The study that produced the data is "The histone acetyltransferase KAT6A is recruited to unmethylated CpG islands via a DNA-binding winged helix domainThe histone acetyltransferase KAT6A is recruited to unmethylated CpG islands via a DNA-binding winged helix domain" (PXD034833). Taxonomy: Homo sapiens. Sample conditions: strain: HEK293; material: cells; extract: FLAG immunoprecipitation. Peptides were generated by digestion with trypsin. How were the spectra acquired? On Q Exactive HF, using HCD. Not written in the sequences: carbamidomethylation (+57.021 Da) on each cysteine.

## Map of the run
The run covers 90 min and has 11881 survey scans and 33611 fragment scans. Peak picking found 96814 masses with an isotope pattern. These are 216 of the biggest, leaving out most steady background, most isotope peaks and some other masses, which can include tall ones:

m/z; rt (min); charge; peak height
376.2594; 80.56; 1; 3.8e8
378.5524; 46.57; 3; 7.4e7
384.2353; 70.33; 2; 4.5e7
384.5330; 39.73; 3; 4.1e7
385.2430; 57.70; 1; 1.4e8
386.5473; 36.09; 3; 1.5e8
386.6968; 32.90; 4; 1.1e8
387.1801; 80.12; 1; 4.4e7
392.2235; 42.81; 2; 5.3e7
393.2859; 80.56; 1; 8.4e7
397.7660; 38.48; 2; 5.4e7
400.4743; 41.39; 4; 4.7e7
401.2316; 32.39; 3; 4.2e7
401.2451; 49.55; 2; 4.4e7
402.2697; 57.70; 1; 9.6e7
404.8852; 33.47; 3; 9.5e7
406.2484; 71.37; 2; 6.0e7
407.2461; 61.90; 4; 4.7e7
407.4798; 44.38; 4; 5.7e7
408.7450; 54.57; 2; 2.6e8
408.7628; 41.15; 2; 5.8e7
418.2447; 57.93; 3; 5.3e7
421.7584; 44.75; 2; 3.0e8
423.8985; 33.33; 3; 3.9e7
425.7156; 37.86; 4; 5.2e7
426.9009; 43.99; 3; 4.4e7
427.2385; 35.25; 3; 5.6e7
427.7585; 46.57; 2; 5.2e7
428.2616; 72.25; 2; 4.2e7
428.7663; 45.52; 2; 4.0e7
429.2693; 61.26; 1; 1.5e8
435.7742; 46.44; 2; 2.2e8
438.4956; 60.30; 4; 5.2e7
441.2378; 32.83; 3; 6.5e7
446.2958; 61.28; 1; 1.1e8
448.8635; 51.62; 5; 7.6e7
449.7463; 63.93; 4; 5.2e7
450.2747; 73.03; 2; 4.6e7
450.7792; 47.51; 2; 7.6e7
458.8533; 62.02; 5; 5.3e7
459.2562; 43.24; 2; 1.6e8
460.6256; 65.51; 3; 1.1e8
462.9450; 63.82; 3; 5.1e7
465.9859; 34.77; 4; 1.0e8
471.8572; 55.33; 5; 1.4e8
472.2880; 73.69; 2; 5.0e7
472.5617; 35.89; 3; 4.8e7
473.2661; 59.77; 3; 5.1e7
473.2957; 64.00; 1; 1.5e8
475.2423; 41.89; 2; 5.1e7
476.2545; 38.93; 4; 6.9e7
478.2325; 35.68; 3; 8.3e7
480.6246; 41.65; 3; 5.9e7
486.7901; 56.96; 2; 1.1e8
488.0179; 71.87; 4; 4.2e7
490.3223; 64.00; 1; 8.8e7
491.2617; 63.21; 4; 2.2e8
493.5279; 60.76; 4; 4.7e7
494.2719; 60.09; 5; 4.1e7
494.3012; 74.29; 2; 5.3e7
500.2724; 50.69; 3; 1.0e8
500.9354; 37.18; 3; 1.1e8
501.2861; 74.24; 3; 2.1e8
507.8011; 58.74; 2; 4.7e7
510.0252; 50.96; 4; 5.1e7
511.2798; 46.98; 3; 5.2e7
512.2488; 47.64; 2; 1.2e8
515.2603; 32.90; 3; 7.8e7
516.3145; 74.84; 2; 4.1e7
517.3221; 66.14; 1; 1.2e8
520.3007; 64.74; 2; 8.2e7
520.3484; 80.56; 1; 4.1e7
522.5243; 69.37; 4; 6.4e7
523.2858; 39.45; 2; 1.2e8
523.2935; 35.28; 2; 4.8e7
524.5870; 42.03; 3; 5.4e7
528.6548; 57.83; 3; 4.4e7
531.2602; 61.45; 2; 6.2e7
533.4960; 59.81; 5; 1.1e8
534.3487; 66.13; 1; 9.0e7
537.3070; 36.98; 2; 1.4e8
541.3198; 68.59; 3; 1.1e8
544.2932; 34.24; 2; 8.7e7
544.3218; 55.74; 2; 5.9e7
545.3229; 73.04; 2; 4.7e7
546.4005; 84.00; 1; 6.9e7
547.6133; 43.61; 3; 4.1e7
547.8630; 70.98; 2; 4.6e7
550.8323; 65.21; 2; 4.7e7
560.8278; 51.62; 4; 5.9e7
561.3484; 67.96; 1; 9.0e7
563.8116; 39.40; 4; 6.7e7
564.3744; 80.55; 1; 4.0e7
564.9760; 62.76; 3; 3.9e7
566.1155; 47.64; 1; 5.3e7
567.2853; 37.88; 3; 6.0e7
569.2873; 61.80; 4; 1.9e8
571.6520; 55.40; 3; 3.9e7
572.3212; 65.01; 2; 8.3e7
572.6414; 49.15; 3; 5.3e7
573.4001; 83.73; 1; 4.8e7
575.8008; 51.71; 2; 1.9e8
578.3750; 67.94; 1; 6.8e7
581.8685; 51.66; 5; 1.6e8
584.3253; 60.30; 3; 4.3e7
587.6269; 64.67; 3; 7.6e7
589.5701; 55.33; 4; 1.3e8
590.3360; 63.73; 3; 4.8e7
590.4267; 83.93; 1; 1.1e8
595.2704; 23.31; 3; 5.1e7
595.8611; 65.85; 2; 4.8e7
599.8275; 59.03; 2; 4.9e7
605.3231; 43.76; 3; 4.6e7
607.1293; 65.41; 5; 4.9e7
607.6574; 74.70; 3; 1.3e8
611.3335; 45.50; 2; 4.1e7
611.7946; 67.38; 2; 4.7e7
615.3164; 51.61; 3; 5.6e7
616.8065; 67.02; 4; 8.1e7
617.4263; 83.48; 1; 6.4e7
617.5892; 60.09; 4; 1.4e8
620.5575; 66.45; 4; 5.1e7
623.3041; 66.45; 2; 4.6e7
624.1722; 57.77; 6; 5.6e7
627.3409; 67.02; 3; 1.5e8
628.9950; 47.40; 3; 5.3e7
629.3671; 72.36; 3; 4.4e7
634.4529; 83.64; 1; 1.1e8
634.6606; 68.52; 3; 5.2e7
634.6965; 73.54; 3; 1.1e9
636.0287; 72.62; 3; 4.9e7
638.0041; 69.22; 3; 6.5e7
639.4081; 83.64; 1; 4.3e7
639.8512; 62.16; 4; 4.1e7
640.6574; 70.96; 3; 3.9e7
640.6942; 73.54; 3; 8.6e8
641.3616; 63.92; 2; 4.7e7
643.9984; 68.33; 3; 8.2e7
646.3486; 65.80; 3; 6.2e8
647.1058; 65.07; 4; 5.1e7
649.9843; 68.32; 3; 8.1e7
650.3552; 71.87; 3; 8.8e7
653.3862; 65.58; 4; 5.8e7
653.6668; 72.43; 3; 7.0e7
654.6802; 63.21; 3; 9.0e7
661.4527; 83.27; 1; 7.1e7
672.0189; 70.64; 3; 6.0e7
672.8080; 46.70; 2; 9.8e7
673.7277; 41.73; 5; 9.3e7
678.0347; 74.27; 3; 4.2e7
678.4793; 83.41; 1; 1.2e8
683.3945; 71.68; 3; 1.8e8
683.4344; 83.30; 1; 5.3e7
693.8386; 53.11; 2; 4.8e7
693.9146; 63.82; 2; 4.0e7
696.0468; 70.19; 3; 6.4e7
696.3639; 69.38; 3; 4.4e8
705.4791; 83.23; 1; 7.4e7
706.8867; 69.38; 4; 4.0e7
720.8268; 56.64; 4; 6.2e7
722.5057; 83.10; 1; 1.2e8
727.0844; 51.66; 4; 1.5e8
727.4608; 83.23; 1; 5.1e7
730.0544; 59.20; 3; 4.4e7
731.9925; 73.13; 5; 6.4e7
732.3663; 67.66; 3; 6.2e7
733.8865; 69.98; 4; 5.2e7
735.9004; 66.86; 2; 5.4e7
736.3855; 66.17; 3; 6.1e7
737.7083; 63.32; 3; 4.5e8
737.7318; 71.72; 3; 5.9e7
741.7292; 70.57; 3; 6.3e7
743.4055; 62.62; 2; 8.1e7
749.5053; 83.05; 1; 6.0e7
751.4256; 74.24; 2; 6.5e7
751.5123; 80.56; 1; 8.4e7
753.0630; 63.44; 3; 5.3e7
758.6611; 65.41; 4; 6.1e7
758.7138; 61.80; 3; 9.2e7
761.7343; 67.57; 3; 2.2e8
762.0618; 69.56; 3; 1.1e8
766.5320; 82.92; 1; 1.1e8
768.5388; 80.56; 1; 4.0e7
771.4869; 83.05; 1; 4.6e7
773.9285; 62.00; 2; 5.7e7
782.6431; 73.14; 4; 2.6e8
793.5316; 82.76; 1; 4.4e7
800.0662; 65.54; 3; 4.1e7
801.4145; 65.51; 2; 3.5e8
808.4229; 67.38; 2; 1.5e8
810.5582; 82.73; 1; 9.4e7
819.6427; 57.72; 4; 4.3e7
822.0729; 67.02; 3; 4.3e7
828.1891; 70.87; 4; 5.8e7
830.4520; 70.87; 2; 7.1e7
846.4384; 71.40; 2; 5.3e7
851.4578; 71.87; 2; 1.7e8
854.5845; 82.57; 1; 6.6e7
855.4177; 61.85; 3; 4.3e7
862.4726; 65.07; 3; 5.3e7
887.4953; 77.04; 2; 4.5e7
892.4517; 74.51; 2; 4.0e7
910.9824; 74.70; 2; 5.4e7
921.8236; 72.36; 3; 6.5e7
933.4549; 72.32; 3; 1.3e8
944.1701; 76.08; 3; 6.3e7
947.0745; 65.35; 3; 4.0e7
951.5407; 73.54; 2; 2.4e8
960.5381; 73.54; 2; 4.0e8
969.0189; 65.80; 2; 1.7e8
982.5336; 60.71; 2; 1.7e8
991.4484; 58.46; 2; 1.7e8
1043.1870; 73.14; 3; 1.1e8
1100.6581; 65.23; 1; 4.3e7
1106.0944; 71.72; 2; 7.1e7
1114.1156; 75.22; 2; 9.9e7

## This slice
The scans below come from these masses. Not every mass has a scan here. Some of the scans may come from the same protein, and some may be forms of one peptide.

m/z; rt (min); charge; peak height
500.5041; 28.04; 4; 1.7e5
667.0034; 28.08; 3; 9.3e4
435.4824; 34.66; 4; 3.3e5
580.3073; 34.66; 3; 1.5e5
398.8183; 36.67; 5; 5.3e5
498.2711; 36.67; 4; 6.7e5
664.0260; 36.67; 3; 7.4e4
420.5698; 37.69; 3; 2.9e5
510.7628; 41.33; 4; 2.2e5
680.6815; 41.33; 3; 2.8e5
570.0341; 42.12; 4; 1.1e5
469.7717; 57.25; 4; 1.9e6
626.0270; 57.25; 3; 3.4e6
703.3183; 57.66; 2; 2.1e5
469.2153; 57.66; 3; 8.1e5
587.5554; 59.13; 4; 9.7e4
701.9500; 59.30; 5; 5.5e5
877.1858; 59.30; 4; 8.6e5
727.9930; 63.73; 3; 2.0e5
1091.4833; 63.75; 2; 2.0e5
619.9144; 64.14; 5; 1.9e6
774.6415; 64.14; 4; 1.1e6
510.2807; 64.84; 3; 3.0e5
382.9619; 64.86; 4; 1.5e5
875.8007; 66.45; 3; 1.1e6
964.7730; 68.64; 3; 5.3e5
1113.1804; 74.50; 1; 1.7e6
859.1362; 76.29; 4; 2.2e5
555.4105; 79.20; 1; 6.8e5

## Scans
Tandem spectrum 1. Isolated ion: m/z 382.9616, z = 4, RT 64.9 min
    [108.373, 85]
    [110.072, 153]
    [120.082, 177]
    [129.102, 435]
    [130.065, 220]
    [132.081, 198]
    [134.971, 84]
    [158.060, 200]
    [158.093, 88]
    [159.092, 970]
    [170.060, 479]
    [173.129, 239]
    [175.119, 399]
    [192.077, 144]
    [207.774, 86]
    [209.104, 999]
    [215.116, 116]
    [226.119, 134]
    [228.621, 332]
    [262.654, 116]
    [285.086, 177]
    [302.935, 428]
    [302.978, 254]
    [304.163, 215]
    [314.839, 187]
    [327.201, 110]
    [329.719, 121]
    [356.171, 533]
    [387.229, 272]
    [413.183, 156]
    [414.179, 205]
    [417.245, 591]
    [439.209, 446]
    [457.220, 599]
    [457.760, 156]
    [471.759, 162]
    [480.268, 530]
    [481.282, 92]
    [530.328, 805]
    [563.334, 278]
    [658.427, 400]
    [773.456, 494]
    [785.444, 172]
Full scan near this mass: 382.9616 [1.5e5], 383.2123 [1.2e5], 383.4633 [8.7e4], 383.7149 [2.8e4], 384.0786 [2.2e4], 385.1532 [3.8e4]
Interpreted peaks:
- 175.119: y1 +R
- 304.163: y2 +E
- 417.245: y3 +L
- 530.328: y4 +L
- 658.427: y5 +K
- 329.719: y5²⁺
- 773.456: y6 +D
- 387.229: y6²⁺
- 480.268: y7²⁺ +W
- 209.104: b2 +AH
- 356.171: b3 +F
- 457.220: b4 +T
- 158.093: y1-NH3
- 471.759: y7-NH3²⁺
- 439.209: b4-H2O
- 110.072: H immonium
- 120.082: F immonium
- 159.092: W immonium
Peptide: AHFTIWDKLLER
Estimated probability: 0.99

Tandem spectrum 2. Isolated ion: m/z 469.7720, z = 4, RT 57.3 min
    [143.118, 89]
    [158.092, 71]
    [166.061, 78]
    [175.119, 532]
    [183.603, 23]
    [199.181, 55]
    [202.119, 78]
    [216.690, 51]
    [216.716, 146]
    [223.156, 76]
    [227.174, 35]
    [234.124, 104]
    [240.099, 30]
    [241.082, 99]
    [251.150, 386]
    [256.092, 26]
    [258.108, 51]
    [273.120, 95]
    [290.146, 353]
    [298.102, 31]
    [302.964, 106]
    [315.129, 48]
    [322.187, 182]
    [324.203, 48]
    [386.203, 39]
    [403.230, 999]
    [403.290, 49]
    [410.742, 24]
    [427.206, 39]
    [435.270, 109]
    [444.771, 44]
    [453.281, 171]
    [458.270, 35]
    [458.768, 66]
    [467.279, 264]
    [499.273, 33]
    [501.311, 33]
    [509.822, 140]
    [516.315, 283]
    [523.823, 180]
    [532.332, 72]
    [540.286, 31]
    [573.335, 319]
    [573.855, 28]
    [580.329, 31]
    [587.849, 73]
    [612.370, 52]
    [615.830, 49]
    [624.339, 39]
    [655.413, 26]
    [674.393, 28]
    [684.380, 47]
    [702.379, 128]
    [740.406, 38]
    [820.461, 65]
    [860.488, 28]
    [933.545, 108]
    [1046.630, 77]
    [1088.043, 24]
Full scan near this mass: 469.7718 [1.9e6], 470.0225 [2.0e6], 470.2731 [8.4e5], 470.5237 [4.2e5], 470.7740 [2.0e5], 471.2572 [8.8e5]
Interpreted peaks:
- 175.119: y1 +R
- 290.146: y2 +D
- 403.230: y3 +L
- 202.119: y3²⁺
- 516.315: y4 +L
- 573.335: y5 +G
- 702.379: y6 +E
- 251.150: b2 +LH
- 322.187: b3 +A
- 435.270: b4 +I
- 820.461: b7 +KEQ
- 410.742: b7²⁺
- 933.545: b8 +L
- 467.279: b8²⁺
- 1046.630: b9 +I
- 523.823: b9²⁺
- 587.849: b10²⁺ +Q
- 158.092: y1-NH3
- 273.120: y2-NH3
- 386.203: y3-NH3
- 674.393: b6-H2O
- 458.270: b8-H2O²⁺
- 458.768: b8-NH3²⁺
- 223.156: a2
- 199.181: internal LI-CO
- 227.174: internal LI
- 240.099: internal EQ-H2O
- 258.108: internal EQ
- 315.129: internal QEG
Peptide: LHAIKEQLIQEGLLDR
Estimated probability: 0.99

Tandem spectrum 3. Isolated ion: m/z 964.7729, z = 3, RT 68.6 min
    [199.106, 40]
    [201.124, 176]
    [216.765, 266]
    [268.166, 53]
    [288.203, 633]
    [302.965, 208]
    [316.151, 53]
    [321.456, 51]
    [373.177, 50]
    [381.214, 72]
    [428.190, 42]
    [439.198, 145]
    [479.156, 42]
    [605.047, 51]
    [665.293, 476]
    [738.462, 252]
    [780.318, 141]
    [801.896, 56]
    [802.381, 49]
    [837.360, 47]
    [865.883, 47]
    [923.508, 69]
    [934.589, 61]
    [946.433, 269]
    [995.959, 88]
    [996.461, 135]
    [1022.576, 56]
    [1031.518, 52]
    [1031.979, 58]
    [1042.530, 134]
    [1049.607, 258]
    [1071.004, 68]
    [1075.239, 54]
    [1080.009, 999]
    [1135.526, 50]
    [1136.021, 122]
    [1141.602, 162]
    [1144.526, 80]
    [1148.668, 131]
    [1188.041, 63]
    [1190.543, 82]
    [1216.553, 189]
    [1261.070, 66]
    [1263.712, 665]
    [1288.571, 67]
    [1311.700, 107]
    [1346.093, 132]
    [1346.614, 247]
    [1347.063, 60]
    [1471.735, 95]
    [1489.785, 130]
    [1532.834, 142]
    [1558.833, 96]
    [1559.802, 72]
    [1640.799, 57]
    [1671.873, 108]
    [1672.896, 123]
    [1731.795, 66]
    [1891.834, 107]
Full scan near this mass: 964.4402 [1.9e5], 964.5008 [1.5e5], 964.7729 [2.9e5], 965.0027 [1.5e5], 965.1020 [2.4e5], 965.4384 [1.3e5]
Interpreted peaks:
- 381.214: y3 +FSK
- 1042.530: y9
- 1141.602: y10 +V
- 1311.700: y12 +GI
- 1471.735: y13 +C
- 801.896: y14²⁺ +M
- 1731.795: y15 +E
- 1891.834: y16 +C
- 946.433: y16²⁺
- 995.959: y17²⁺ +V
- 1080.009: y19²⁺ +PA
- 1144.526: y20²⁺ +E
- 1188.041: y21²⁺ +S
- 1216.553: y22²⁺ +G
- 1288.571: y24²⁺ +GS
- 1346.093: y25²⁺ +D
- 201.124: b2 +SL
- 316.151: b3 +D
- 373.177: b4 +G
- 1071.004: y19-H2O²⁺
- 1135.526: y20-H2O²⁺
- 1136.021: y20-NH3²⁺
- 268.166: internal PAV
- 996.461: y17²⁺ 13C
Peptide: SLDGSGSEPAVCEMCGIVGTREAFFSK via the M+1 peak
Estimated probability: 0.99

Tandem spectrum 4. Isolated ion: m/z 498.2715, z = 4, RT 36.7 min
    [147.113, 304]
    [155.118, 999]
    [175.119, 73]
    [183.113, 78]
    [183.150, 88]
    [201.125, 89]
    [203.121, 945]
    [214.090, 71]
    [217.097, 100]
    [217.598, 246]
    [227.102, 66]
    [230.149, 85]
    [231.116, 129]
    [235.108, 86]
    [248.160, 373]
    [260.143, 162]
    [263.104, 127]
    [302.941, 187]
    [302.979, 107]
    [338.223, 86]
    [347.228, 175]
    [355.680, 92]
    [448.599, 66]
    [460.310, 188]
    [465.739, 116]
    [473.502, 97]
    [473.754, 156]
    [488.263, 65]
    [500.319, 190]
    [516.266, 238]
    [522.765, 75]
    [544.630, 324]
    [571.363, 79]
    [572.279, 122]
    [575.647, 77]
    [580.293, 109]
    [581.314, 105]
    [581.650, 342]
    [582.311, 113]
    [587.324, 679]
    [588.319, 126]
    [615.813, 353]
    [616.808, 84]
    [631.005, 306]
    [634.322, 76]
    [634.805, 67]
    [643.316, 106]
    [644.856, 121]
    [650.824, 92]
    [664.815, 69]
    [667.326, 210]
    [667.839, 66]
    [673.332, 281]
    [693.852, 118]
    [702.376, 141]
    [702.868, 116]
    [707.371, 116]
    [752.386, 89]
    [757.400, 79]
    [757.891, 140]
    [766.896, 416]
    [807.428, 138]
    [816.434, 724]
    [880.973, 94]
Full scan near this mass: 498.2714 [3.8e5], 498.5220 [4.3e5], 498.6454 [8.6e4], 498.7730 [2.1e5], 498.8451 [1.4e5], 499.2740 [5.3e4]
Interpreted peaks:
- 147.113: y1 +K
- 248.160: y2 +T
- 347.228: y3 +V
- 460.310: y4 +L
- 338.223: y6²⁺ +SK
- 644.856: y12²⁺
- 702.376: y13²⁺ +D
- 766.896: y14²⁺ +E
- 816.434: y15²⁺ +V
- 544.630: y15³⁺
- 631.005: y17³⁺ +MK
- 473.502: y17⁴⁺
- 231.116: b2 +VM
- 587.324: b5 +KVE
- 522.765: b9²⁺
- 581.650: b16³⁺
- 230.149: y2-H2O
- 693.852: y13-NH3²⁺
- 757.891: y14-H2O²⁺
- 807.428: y15-H2O²⁺
- 203.121: a2
- 183.113: internal VT-H2O
- 201.125: internal VT
- 260.143: internal MK
- 473.754: y17⁴⁺ 13C
Peptide: VMKVEDREGPSSSKLVTK
Estimated probability: 0.99

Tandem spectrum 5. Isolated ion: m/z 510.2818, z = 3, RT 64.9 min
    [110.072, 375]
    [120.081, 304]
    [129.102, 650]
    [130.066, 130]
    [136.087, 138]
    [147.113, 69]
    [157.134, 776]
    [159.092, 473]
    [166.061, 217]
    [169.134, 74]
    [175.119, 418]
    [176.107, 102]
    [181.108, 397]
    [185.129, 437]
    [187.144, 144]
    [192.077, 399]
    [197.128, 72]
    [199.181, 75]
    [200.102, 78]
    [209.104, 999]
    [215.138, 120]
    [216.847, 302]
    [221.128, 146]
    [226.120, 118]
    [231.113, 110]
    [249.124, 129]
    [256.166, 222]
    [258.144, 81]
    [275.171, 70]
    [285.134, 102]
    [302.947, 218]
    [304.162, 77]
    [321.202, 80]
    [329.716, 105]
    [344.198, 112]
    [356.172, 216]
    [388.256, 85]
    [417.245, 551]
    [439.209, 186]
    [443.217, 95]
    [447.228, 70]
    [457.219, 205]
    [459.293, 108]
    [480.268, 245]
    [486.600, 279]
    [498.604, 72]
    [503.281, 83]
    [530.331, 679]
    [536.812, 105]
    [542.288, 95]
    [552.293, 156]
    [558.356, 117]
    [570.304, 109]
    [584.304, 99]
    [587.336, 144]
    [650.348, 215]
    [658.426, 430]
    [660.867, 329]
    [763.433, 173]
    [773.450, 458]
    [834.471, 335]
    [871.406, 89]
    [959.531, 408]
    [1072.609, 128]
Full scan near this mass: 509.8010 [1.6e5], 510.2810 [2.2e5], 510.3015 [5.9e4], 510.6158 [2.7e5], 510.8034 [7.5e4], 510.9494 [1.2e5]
The same neutral mass as scan 1, in a different charge state and at about the same time. Recurring here: scan 1's y1, y2, y3, y4, y5, y5²⁺, y6 and y7²⁺.
Interpreted peaks:
- 175.119: y1 +R
- 304.162: y2 +E
- 417.245: y3 +L
- 530.331: y4 +L
- 658.426: y5 +K
- 329.716: y5²⁺
- 773.450: y6 +D
- 959.531: y7 +W
- 480.268: y7²⁺
- 1072.609: y8 +I
- 536.812: y8²⁺
- 587.336: y9²⁺ +T
- 660.867: y10²⁺ +F
- 486.600: y11³⁺ +H
- 209.104: b2 +AH
- 356.172: b3 +F
- 457.219: b4 +T
- 570.304: b5 +I
- 871.406: b7 +WD
- 321.202: y5-NH3²⁺
- 439.209: b4-H2O
- 552.293: b5-H2O
- 181.108: a2
- 187.144: internal TI-CO
- 197.128: internal TI-H2O
- 215.138: internal TI
- 221.128: internal FT-CO
- 231.113: internal FT-H2O
- 249.124: internal FT
- 285.134: internal HF
- 110.072: H immonium
- 120.081: F immonium
- 159.092: W immonium
Peptide: AHFTIWDKLLER
Estimated probability: 0.99

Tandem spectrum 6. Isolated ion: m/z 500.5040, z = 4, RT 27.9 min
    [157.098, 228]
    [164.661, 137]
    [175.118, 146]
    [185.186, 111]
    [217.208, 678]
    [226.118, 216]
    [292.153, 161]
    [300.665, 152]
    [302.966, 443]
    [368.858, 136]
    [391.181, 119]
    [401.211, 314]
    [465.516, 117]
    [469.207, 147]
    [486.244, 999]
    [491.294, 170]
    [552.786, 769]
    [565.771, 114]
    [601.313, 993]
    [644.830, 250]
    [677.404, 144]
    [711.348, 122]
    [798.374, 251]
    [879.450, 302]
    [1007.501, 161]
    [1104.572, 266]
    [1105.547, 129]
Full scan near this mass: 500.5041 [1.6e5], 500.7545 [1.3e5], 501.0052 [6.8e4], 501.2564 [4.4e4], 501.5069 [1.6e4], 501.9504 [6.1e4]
Interpreted peaks:
- 175.118: y1 +R
- 491.294: y4 +TSK
- 677.404: y6 +SV
- 879.450: y8 +DS
- 1007.501: y9 +Q
- 1104.572: y10 +P
- 552.786: y10²⁺
- 368.858: y10³⁺
- 601.313: y11²⁺ +P
- 401.211: y11³⁺
- 644.830: y12²⁺ +S
- 486.244: b4
- 292.153: b5²⁺ +P
- 711.348: b6 +Q
- 798.374: b7 +S
- 469.207: b4-NH3
- 391.181: b7-NH3²⁺
- 226.118: internal PQ
Peptide: SRQNPQSPPQDSSVTSKR
Estimated probability: 0.99

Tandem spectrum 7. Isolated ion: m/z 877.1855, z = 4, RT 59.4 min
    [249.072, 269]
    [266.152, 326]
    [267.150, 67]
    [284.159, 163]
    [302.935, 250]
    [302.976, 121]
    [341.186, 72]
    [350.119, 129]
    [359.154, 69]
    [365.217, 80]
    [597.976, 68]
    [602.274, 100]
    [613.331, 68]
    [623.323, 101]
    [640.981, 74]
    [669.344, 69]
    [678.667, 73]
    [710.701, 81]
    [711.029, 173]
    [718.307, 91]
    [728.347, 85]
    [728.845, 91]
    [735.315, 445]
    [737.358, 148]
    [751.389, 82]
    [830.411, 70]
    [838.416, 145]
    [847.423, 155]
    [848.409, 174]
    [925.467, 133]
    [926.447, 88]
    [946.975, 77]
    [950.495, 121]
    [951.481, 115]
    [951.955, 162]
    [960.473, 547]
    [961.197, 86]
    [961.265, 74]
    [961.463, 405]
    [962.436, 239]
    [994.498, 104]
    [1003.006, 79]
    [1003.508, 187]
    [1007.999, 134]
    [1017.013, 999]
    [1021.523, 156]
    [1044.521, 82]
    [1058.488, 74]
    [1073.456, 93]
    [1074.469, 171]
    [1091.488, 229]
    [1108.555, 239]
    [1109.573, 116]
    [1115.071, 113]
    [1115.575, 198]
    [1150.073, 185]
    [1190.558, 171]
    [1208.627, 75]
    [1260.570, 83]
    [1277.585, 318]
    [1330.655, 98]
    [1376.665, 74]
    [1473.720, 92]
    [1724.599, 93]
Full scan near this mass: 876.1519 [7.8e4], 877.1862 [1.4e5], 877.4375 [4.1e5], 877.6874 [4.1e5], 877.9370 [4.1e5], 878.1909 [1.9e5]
Interpreted peaks:
- 249.072: y2 +DD
- 350.119: y3 +T
- 735.315: y6 +KQE
- 848.409: y7 +I
- 962.436: y8 +N
- 1091.488: y9 +E
- 1190.558: y10 +V
- 1277.585: y11 +S
- 1376.665: y12 +V
- 1473.720: y13 +P
- 737.358: y13²⁺
- 623.323: b5
- 950.495: b8 +LDV
- 1021.523: b9 +A
- 341.186: b9³⁺
- 1108.555: b10 +S
- 847.423: b16²⁺
- 960.473: b18²⁺ +PE
- 1017.013: b19²⁺ +L
- 710.701: b20³⁺ +P
- 1115.071: b21²⁺ +V
- 359.154: y6-H2O²⁺
- 1074.469: y9-NH3
- 1260.570: y11-NH3
- 728.347: y13-H2O²⁺
- 728.845: y13-NH3²⁺
- 1003.508: b9-H2O
- 751.389: b14-H2O²⁺
- 838.416: b16-H2O²⁺
- 951.481: b18-H2O²⁺
- 951.955: b18-NH3²⁺
- 1007.999: b19-H2O²⁺
- 1150.073: b22-NH3²⁺
- 266.152: internal PVS-H2O
- 284.159: internal PVS
- 711.029: b20³⁺ 13C
- 1115.575: b21²⁺ 13C
Peptide: VKEEHLDVASPDKASSPELPVSVENIKQETDD
Estimated probability: 0.99

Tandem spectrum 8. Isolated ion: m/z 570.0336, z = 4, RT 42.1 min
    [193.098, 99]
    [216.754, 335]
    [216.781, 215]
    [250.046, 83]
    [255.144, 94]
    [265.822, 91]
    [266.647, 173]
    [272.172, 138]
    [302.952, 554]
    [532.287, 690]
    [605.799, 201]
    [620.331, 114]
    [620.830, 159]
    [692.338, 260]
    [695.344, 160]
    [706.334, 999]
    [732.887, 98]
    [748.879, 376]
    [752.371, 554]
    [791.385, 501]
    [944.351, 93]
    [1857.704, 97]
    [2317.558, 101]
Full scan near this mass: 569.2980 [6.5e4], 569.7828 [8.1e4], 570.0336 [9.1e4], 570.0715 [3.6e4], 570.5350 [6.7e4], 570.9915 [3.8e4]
Interpreted peaks: no ion series assigned
Peptide: no peptide assigned

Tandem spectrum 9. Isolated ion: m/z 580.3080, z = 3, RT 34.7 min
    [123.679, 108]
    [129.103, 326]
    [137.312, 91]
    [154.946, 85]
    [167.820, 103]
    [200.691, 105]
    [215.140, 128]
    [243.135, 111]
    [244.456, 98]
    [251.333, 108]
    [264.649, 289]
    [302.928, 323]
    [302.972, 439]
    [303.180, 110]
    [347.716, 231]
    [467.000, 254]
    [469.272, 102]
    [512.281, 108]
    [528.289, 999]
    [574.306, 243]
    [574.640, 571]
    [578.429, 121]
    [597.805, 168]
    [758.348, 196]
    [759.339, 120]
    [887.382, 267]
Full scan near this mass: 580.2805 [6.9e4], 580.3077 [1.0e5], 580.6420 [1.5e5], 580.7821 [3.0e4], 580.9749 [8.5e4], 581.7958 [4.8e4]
Interpreted peaks:
- 303.180: y3 +GAR
- 528.289: y5 +PQ
- 264.649: y5²⁺
- 758.348: y7 +DD
- 887.382: y8 +E
- 512.281: b5-NH3
- 597.805: b11-NH3²⁺
- 574.306: parent-H2O³⁺
- 574.640: parent-NH3³⁺
- 215.140: internal LE-CO
- 243.135: internal LE
Peptide: QGSKKPLLEDDPQGAR
Estimated probability: 0.90

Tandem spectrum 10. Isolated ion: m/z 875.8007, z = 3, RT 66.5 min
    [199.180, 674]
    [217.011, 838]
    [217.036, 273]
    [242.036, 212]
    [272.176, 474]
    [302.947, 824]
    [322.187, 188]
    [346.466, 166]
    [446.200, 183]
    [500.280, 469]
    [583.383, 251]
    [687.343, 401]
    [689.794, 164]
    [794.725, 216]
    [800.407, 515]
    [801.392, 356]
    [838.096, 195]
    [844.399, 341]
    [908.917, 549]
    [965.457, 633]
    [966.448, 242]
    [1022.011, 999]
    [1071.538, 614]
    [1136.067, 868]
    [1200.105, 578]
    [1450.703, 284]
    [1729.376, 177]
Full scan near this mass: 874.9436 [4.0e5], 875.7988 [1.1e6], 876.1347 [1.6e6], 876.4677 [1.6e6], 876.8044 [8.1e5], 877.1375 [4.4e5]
Interpreted peaks:
- 322.187: y2 +FR
- 801.392: y6
- 687.343: y11²⁺
- 844.399: y14²⁺ +AQD
- 908.917: y15²⁺ +E
- 965.457: y16²⁺ +L
- 1022.011: y17²⁺ +L
- 1071.538: y18²⁺ +V
- 1136.067: y19²⁺ +E
- 1200.105: y20²⁺ +K
- 800.407: y20³⁺
- 838.096: y21³⁺ +I
- 583.383: b5
- 199.180: a2
Peptide: IIKEVLLEAQDMAVRDHNVEFR
Estimated probability: 0.90

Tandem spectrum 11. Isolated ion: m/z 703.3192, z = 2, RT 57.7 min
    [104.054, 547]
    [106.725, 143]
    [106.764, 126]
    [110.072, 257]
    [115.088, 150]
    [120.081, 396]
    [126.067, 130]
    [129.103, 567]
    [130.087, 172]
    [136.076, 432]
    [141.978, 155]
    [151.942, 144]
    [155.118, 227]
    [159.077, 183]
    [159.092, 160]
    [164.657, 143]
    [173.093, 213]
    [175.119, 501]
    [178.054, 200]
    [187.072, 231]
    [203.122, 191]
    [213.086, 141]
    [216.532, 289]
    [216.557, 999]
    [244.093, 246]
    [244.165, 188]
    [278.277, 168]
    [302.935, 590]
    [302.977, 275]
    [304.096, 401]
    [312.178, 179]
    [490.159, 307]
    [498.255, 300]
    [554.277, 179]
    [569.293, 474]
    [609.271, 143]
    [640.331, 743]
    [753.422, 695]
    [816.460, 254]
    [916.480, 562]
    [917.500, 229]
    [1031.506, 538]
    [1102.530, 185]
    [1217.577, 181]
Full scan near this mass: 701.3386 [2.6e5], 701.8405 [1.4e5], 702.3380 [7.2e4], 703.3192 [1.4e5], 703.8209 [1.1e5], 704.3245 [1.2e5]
Interpreted peaks:
- 175.119: y1 +R
- 312.178: y2 +H
- 498.255: y3 +W
- 569.293: y4 +A
- 640.331: y5 +A
- 753.422: y6 +L
- 916.480: y7 +Y
- 1031.506: y8 +D
- 1217.577: y10 +DA
- 304.096: b3 +MGD
- 490.159: b5 +AD
- 159.077: internal DA-CO
- 187.072: internal DA
- 244.093: internal GDA
- 104.054: M immonium
- 110.072: H immonium
- 136.076: Y immonium
- 159.092: W immonium
Peptide: MGDADYLAAWHR
Estimated probability: 0.99

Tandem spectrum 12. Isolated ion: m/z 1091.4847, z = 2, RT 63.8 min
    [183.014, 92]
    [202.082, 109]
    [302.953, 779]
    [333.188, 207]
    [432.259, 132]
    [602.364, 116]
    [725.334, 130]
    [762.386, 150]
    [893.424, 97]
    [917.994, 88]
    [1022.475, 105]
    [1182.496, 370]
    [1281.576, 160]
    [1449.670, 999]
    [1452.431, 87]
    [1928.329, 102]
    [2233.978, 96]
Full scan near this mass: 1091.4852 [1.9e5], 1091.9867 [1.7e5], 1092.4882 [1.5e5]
Interpreted peaks:
- 333.188: y3 +GTR
- 432.259: y4 +V
- 602.364: y6 +GI
- 762.386: y7 +C
- 893.424: y8 +M
- 1022.475: y9 +E
- 1182.496: y10 +C
- 1281.576: y11 +V
- 1449.670: y13 +PA
- 725.334: y13²⁺
- 202.082: internal GSG
Peptide: SLDGSGSEPAVCEMCGIVGTR
Estimated probability: 0.90

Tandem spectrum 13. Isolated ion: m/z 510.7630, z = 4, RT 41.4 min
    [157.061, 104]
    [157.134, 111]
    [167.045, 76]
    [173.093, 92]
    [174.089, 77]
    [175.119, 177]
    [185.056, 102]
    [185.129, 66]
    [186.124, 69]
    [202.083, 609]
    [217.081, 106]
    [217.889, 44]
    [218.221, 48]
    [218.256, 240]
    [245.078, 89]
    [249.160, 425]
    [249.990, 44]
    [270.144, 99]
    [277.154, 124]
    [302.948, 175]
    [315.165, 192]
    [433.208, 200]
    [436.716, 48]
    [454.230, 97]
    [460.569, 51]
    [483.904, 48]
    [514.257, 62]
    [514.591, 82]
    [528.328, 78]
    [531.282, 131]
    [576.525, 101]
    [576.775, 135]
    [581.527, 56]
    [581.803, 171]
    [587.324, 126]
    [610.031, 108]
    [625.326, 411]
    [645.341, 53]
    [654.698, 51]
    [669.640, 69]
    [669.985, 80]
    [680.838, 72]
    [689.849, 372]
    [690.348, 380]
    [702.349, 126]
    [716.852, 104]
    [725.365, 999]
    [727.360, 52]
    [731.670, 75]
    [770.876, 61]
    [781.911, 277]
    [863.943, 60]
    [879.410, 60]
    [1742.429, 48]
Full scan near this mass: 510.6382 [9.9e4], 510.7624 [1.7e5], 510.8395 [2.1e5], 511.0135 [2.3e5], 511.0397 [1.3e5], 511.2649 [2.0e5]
Interpreted peaks:
- 175.119: y1 +R
- 531.282: y9²⁺
- 581.803: y10²⁺ +T
- 625.326: y11²⁺ +S
- 689.849: y12²⁺ +E
- 725.365: y13²⁺ +A
- 483.904: y13³⁺
- 781.911: y14²⁺ +I
- 202.083: b2 +SN
- 315.165: b3 +L
- 680.838: y12-H2O²⁺
- 716.852: y13-NH3²⁺
- 185.056: b2-NH3
- 174.089: a2
- 157.134: internal IA-CO
- 185.129: internal IA
- 217.081: internal ES
- 249.160: internal LY-CO
- 277.154: internal LY
- 690.348: y12²⁺ 13C
Peptide: SNLYIAESTSGRGQCLKR
Estimated probability: 0.99

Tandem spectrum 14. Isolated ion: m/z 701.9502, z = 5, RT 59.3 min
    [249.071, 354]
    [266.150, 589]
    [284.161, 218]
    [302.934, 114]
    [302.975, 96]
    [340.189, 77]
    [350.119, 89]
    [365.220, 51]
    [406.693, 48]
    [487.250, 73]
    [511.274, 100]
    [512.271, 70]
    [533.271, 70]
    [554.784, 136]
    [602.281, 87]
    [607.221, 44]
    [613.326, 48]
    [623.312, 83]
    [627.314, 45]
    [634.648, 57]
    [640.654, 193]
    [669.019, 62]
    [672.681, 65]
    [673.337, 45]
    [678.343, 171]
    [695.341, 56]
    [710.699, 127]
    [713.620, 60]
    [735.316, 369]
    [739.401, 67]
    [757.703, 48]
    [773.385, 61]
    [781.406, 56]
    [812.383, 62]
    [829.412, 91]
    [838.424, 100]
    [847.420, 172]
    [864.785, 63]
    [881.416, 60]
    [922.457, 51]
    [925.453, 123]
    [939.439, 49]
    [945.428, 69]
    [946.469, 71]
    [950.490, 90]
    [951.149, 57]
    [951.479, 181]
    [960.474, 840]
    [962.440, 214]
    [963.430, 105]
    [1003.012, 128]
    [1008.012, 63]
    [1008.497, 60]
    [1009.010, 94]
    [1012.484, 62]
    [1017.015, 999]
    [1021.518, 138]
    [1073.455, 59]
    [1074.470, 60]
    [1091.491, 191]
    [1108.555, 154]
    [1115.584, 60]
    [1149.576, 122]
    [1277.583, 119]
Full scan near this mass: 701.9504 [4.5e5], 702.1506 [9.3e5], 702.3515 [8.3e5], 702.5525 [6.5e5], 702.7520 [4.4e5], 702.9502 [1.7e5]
Same neutral mass as scan 7, at another charge and at about the same time. Recurring here: that scan's b19²⁺, b20³⁺, y2, y3, y6, y8, y9 and y11.
Interpreted peaks:
- 249.071: y2 +DD
- 350.119: y3 +T
- 607.221: y5 +QE
- 735.316: y6 +K
- 962.440: y8 +NI
- 1091.491: y9 +E
- 1277.583: y11 +SV
- 623.312: b5
- 950.490: b8 +LDV
- 1021.518: b9 +A
- 511.274: b9²⁺
- 1108.555: b10 +S
- 554.784: b10²⁺
- 847.420: b16²⁺
- 960.474: b18²⁺ +PE
- 640.654: b18³⁺
- 1017.015: b19²⁺ +L
- 678.343: b19³⁺
- 710.699: b20³⁺ +P
- 945.428: y8-NH3
- 1073.455: y9-H2O
- 1074.470: y9-NH3
- 340.189: b3-NH3
- 838.424: b16-H2O²⁺
- 951.479: b18-H2O²⁺
- 1008.012: b19-H2O²⁺
- 1008.497: b19-NH3²⁺
- 1149.576: b22-H2O²⁺
- 266.150: internal PVS-H2O
- 284.161: internal PVS
- 487.250: internal KQET
- 512.271: internal PVSVE
Peptide: VKEEHLDVASPDKASSPELPVSVENIKQETDD
Estimated probability: 0.90

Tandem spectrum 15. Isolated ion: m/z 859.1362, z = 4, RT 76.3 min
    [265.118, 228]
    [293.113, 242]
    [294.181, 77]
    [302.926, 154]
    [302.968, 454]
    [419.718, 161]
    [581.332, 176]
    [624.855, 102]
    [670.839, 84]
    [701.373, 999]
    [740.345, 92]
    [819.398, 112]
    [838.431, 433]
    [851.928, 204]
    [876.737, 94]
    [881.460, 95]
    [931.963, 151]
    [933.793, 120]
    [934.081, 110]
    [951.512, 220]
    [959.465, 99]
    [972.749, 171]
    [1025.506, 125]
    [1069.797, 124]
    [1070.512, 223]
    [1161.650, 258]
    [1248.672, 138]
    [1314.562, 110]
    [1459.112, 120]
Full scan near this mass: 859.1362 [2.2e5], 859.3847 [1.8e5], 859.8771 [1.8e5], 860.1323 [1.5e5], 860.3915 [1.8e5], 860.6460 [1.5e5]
Interpreted peaks:
- 701.373: y6
- 838.431: y7 +H
- 419.718: y7²⁺
- 951.512: y8 +I
- 1161.650: y10 +PL
- 581.332: y10²⁺
- 1248.672: y11 +S
- 624.855: y11²⁺
- 851.928: y14²⁺ +HMW
- 931.963: y15²⁺ +C
- 1314.562: y21²⁺
- 876.737: y21³⁺
- 934.081: y23³⁺ +GD
- 1069.797: y26³⁺ +YED
- 265.118: internal YE-CO
- 293.113: internal YE
Peptide: LLYEDGDSDDDFWCHMWSPLIHPVGWSR
Estimated probability: 0.90

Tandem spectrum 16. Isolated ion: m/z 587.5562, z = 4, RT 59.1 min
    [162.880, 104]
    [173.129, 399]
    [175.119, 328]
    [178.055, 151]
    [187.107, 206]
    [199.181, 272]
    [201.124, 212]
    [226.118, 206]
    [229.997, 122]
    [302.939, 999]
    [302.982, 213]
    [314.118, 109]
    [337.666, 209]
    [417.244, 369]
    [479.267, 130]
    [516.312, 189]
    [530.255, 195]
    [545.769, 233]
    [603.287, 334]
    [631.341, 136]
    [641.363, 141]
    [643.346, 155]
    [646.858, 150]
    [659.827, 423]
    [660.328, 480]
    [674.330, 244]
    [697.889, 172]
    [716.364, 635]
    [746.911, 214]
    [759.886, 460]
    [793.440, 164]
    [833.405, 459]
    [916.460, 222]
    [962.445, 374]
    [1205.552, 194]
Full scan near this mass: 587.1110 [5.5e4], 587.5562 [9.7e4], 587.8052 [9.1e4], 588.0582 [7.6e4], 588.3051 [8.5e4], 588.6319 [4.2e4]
Interpreted peaks:
- 175.119: y1 +R
- 417.244: y3 +LE
- 516.312: y4 +V
- 631.341: y5 +D
- 833.405: y7 +SD
- 962.445: y8 +E
- 545.769: y9²⁺ +K
- 1205.552: y10 +D
- 603.287: y10²⁺
- 659.827: y11²⁺ +I
- 759.886: y13²⁺ +SL
- 187.107: b2 +SV
- 716.364: b7
- 916.460: b9 +LS
- 173.129: internal LS-CO
- 201.124: internal LS
- 660.328: y11²⁺ 13C
Peptide: SVKQASDLSLIDKESDDVLER
Estimated probability: 0.99

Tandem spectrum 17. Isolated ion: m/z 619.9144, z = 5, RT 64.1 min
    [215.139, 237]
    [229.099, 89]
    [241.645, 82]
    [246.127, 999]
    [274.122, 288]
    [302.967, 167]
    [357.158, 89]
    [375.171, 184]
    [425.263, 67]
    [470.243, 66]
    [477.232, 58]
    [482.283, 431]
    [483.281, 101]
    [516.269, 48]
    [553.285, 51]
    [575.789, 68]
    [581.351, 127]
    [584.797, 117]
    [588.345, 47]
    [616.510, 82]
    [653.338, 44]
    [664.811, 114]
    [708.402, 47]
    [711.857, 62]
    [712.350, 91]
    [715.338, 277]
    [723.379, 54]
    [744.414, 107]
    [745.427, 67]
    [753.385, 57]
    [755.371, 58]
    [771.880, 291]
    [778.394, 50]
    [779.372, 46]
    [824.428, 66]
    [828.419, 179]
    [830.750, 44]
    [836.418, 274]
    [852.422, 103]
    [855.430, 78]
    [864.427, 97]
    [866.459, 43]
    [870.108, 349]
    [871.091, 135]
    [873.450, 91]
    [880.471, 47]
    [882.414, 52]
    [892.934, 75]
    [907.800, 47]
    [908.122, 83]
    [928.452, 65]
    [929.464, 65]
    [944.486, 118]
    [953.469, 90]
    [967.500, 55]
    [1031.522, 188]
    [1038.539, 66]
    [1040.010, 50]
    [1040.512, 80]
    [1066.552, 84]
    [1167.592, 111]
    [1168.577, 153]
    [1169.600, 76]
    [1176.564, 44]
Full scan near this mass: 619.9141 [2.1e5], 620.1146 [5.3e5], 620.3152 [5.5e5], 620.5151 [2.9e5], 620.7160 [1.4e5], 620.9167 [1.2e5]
Interpreted peaks:
- 425.263: y3 +HLR
- 482.283: y4 +G
- 241.645: y4²⁺
- 581.351: y5 +V
- 744.414: y6 +Y
- 873.450: y7 +E
- 944.486: y8 +A
- 1031.522: y9 +S
- 516.269: y9²⁺
- 1168.577: y10 +H
- 584.797: y10²⁺
- 664.811: y11²⁺ +C
- 715.338: y12²⁺ +T
- 477.232: y12³⁺
- 771.880: y13²⁺ +L
- 828.419: y14²⁺ +L
- 892.934: y15²⁺ +E
- 928.452: y16²⁺ +A
- 836.418: y22³⁺
- 870.108: y23³⁺ +T
- 907.800: y24³⁺ +L
- 274.122: b2 +CL
- 375.171: b3 +T
- 1176.564: b21²⁺
- 575.789: y10-H2O²⁺
- 357.158: b3-H2O
- 470.243: b4-H2O
- 824.428: b7-H2O
- 711.857: b13-H2O²⁺
- 712.350: b13-NH3²⁺
- 246.127: a2
- 616.510: parent-NH3⁵⁺
- 215.139: internal LT
Peptide: CLTLTPRPATEAELLTCHSAEYVGHLR
Estimated probability: 0.99

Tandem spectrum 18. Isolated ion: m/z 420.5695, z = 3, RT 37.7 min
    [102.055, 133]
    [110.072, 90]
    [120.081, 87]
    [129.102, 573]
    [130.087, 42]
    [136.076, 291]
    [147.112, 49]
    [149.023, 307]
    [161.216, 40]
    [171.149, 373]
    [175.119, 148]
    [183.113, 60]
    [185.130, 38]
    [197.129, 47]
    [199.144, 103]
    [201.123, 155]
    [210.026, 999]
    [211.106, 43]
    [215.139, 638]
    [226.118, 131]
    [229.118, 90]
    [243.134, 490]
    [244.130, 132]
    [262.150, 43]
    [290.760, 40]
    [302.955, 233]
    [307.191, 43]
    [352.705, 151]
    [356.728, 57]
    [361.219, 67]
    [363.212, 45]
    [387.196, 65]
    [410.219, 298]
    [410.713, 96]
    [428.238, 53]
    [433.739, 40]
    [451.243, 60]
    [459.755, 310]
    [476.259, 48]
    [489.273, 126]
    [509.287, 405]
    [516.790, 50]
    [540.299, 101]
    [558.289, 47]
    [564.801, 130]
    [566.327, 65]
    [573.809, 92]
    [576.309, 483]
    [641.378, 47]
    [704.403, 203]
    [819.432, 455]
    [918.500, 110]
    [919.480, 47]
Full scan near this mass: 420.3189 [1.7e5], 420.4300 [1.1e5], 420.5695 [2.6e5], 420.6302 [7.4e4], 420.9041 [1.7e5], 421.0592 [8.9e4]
Interpreted peaks:
- 175.119: y1 +R
- 262.150: y2 +S
- 361.219: y3 +V
- 489.273: y4 +Q
- 576.309: y5 +S
- 704.403: y6 +K
- 352.705: y6²⁺
- 819.432: y7 +D
- 410.219: y7²⁺
- 918.500: y8 +V
- 459.755: y8²⁺
- 509.287: y9²⁺ +V
- 573.809: y10²⁺ +E
- 243.134: b2 +LE
- 451.243: y8-NH3²⁺
- 564.801: y10-H2O²⁺
- 215.139: a2
- 171.149: internal VV-CO
- 199.144: internal VV
- 201.123: internal EV-CO
- 211.106: internal EV-H2O
- 229.118: internal EV
- 244.130: internal DK
- 102.055: E immonium
Peptide: LEVVDKSQVSR
Estimated probability: 0.99

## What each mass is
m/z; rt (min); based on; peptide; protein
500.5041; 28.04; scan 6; SRQNPQSPPQDSSVTSKR; HDAC6
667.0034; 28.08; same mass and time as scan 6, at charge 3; SRQNPQSPPQDSSVTSKR; HDAC6
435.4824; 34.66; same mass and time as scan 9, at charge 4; QGSKKPLLEDDPQGAR; L3MBTL2
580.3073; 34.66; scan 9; QGSKKPLLEDDPQGAR; L3MBTL2
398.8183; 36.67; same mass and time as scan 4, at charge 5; VMKVEDREGPSSSKLVTK; HDAC6
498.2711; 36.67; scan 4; VMKVEDREGPSSSKLVTK; HDAC6
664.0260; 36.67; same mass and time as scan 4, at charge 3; VMKVEDREGPSSSKLVTK; HDAC6
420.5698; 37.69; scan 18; LEVVDKSQVSR; L3MBTL2
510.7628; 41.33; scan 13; SNLYIAESTSGRGQCLKR; MRPL22
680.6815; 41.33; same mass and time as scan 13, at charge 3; SNLYIAESTSGRGQCLKR; MRPL22
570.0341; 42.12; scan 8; unknown; -
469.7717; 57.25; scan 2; LHAIKEQLIQEGLLDR; HDAC6
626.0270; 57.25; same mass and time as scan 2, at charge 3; LHAIKEQLIQEGLLDR; HDAC6
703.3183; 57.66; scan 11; MGDADYLAAWHR; HDAC6
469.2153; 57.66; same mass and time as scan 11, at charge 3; MGDADYLAAWHR; HDAC6
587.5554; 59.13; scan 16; SVKQASDLSLIDKESDDVLER; TAF5
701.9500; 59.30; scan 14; VKEEHLDVASPDKASSPELPVSVENIKQETDD; L3MBTL2
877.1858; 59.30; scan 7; VKEEHLDVASPDKASSPELPVSVENIKQETDD; L3MBTL2
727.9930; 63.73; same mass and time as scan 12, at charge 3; SLDGSGSEPAVCEMCGIVGTR; L3MBTL2
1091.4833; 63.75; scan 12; SLDGSGSEPAVCEMCGIVGTR; L3MBTL2
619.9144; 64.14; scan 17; CLTLTPRPATEAELLTCHSAEYVGHLR; HDAC6
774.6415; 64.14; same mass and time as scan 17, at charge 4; CLTLTPRPATEAELLTCHSAEYVGHLR; HDAC6
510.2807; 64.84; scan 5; AHFTIWDKLLER; MRPL39
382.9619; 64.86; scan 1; AHFTIWDKLLER; MRPL39
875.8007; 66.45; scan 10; IIKEVLLEAQDMAVRDHNVEFR; MRPL22
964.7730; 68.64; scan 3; SLDGSGSEPAVCEMCGIVGTREAFFSK via the M+1 peak; L3MBTL2
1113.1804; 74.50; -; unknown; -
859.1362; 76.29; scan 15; LLYEDGDSDDDFWCHMWSPLIHPVGWSR; L3MBTL2
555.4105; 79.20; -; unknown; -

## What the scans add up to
- Scans 2, 4, 6, 11 and 17: 5 peptides of Protein deacetylase HDAC6 (HDAC6, Q9UBN7). These scans cover residues 16-33, 112-127, 523-549, 710-721 and 836-853 of its 1215 residues.
- Scans 3, 7, 9, 12, 14, 15 and 18: 6 peptides of Lethal(3)malignant brain tumor-like protein 2 (L3MBTL2, Q969R5). These scans cover residues 79-105, 329-339, 355-382, 643-658 and 674-705 of its 705 residues.
- Scans 10 and 13: 2 peptides of Large ribosomal subunit protein uL22m (MRPL22, Q9NWU5). These scans cover residues 110-149 of its 206 residues.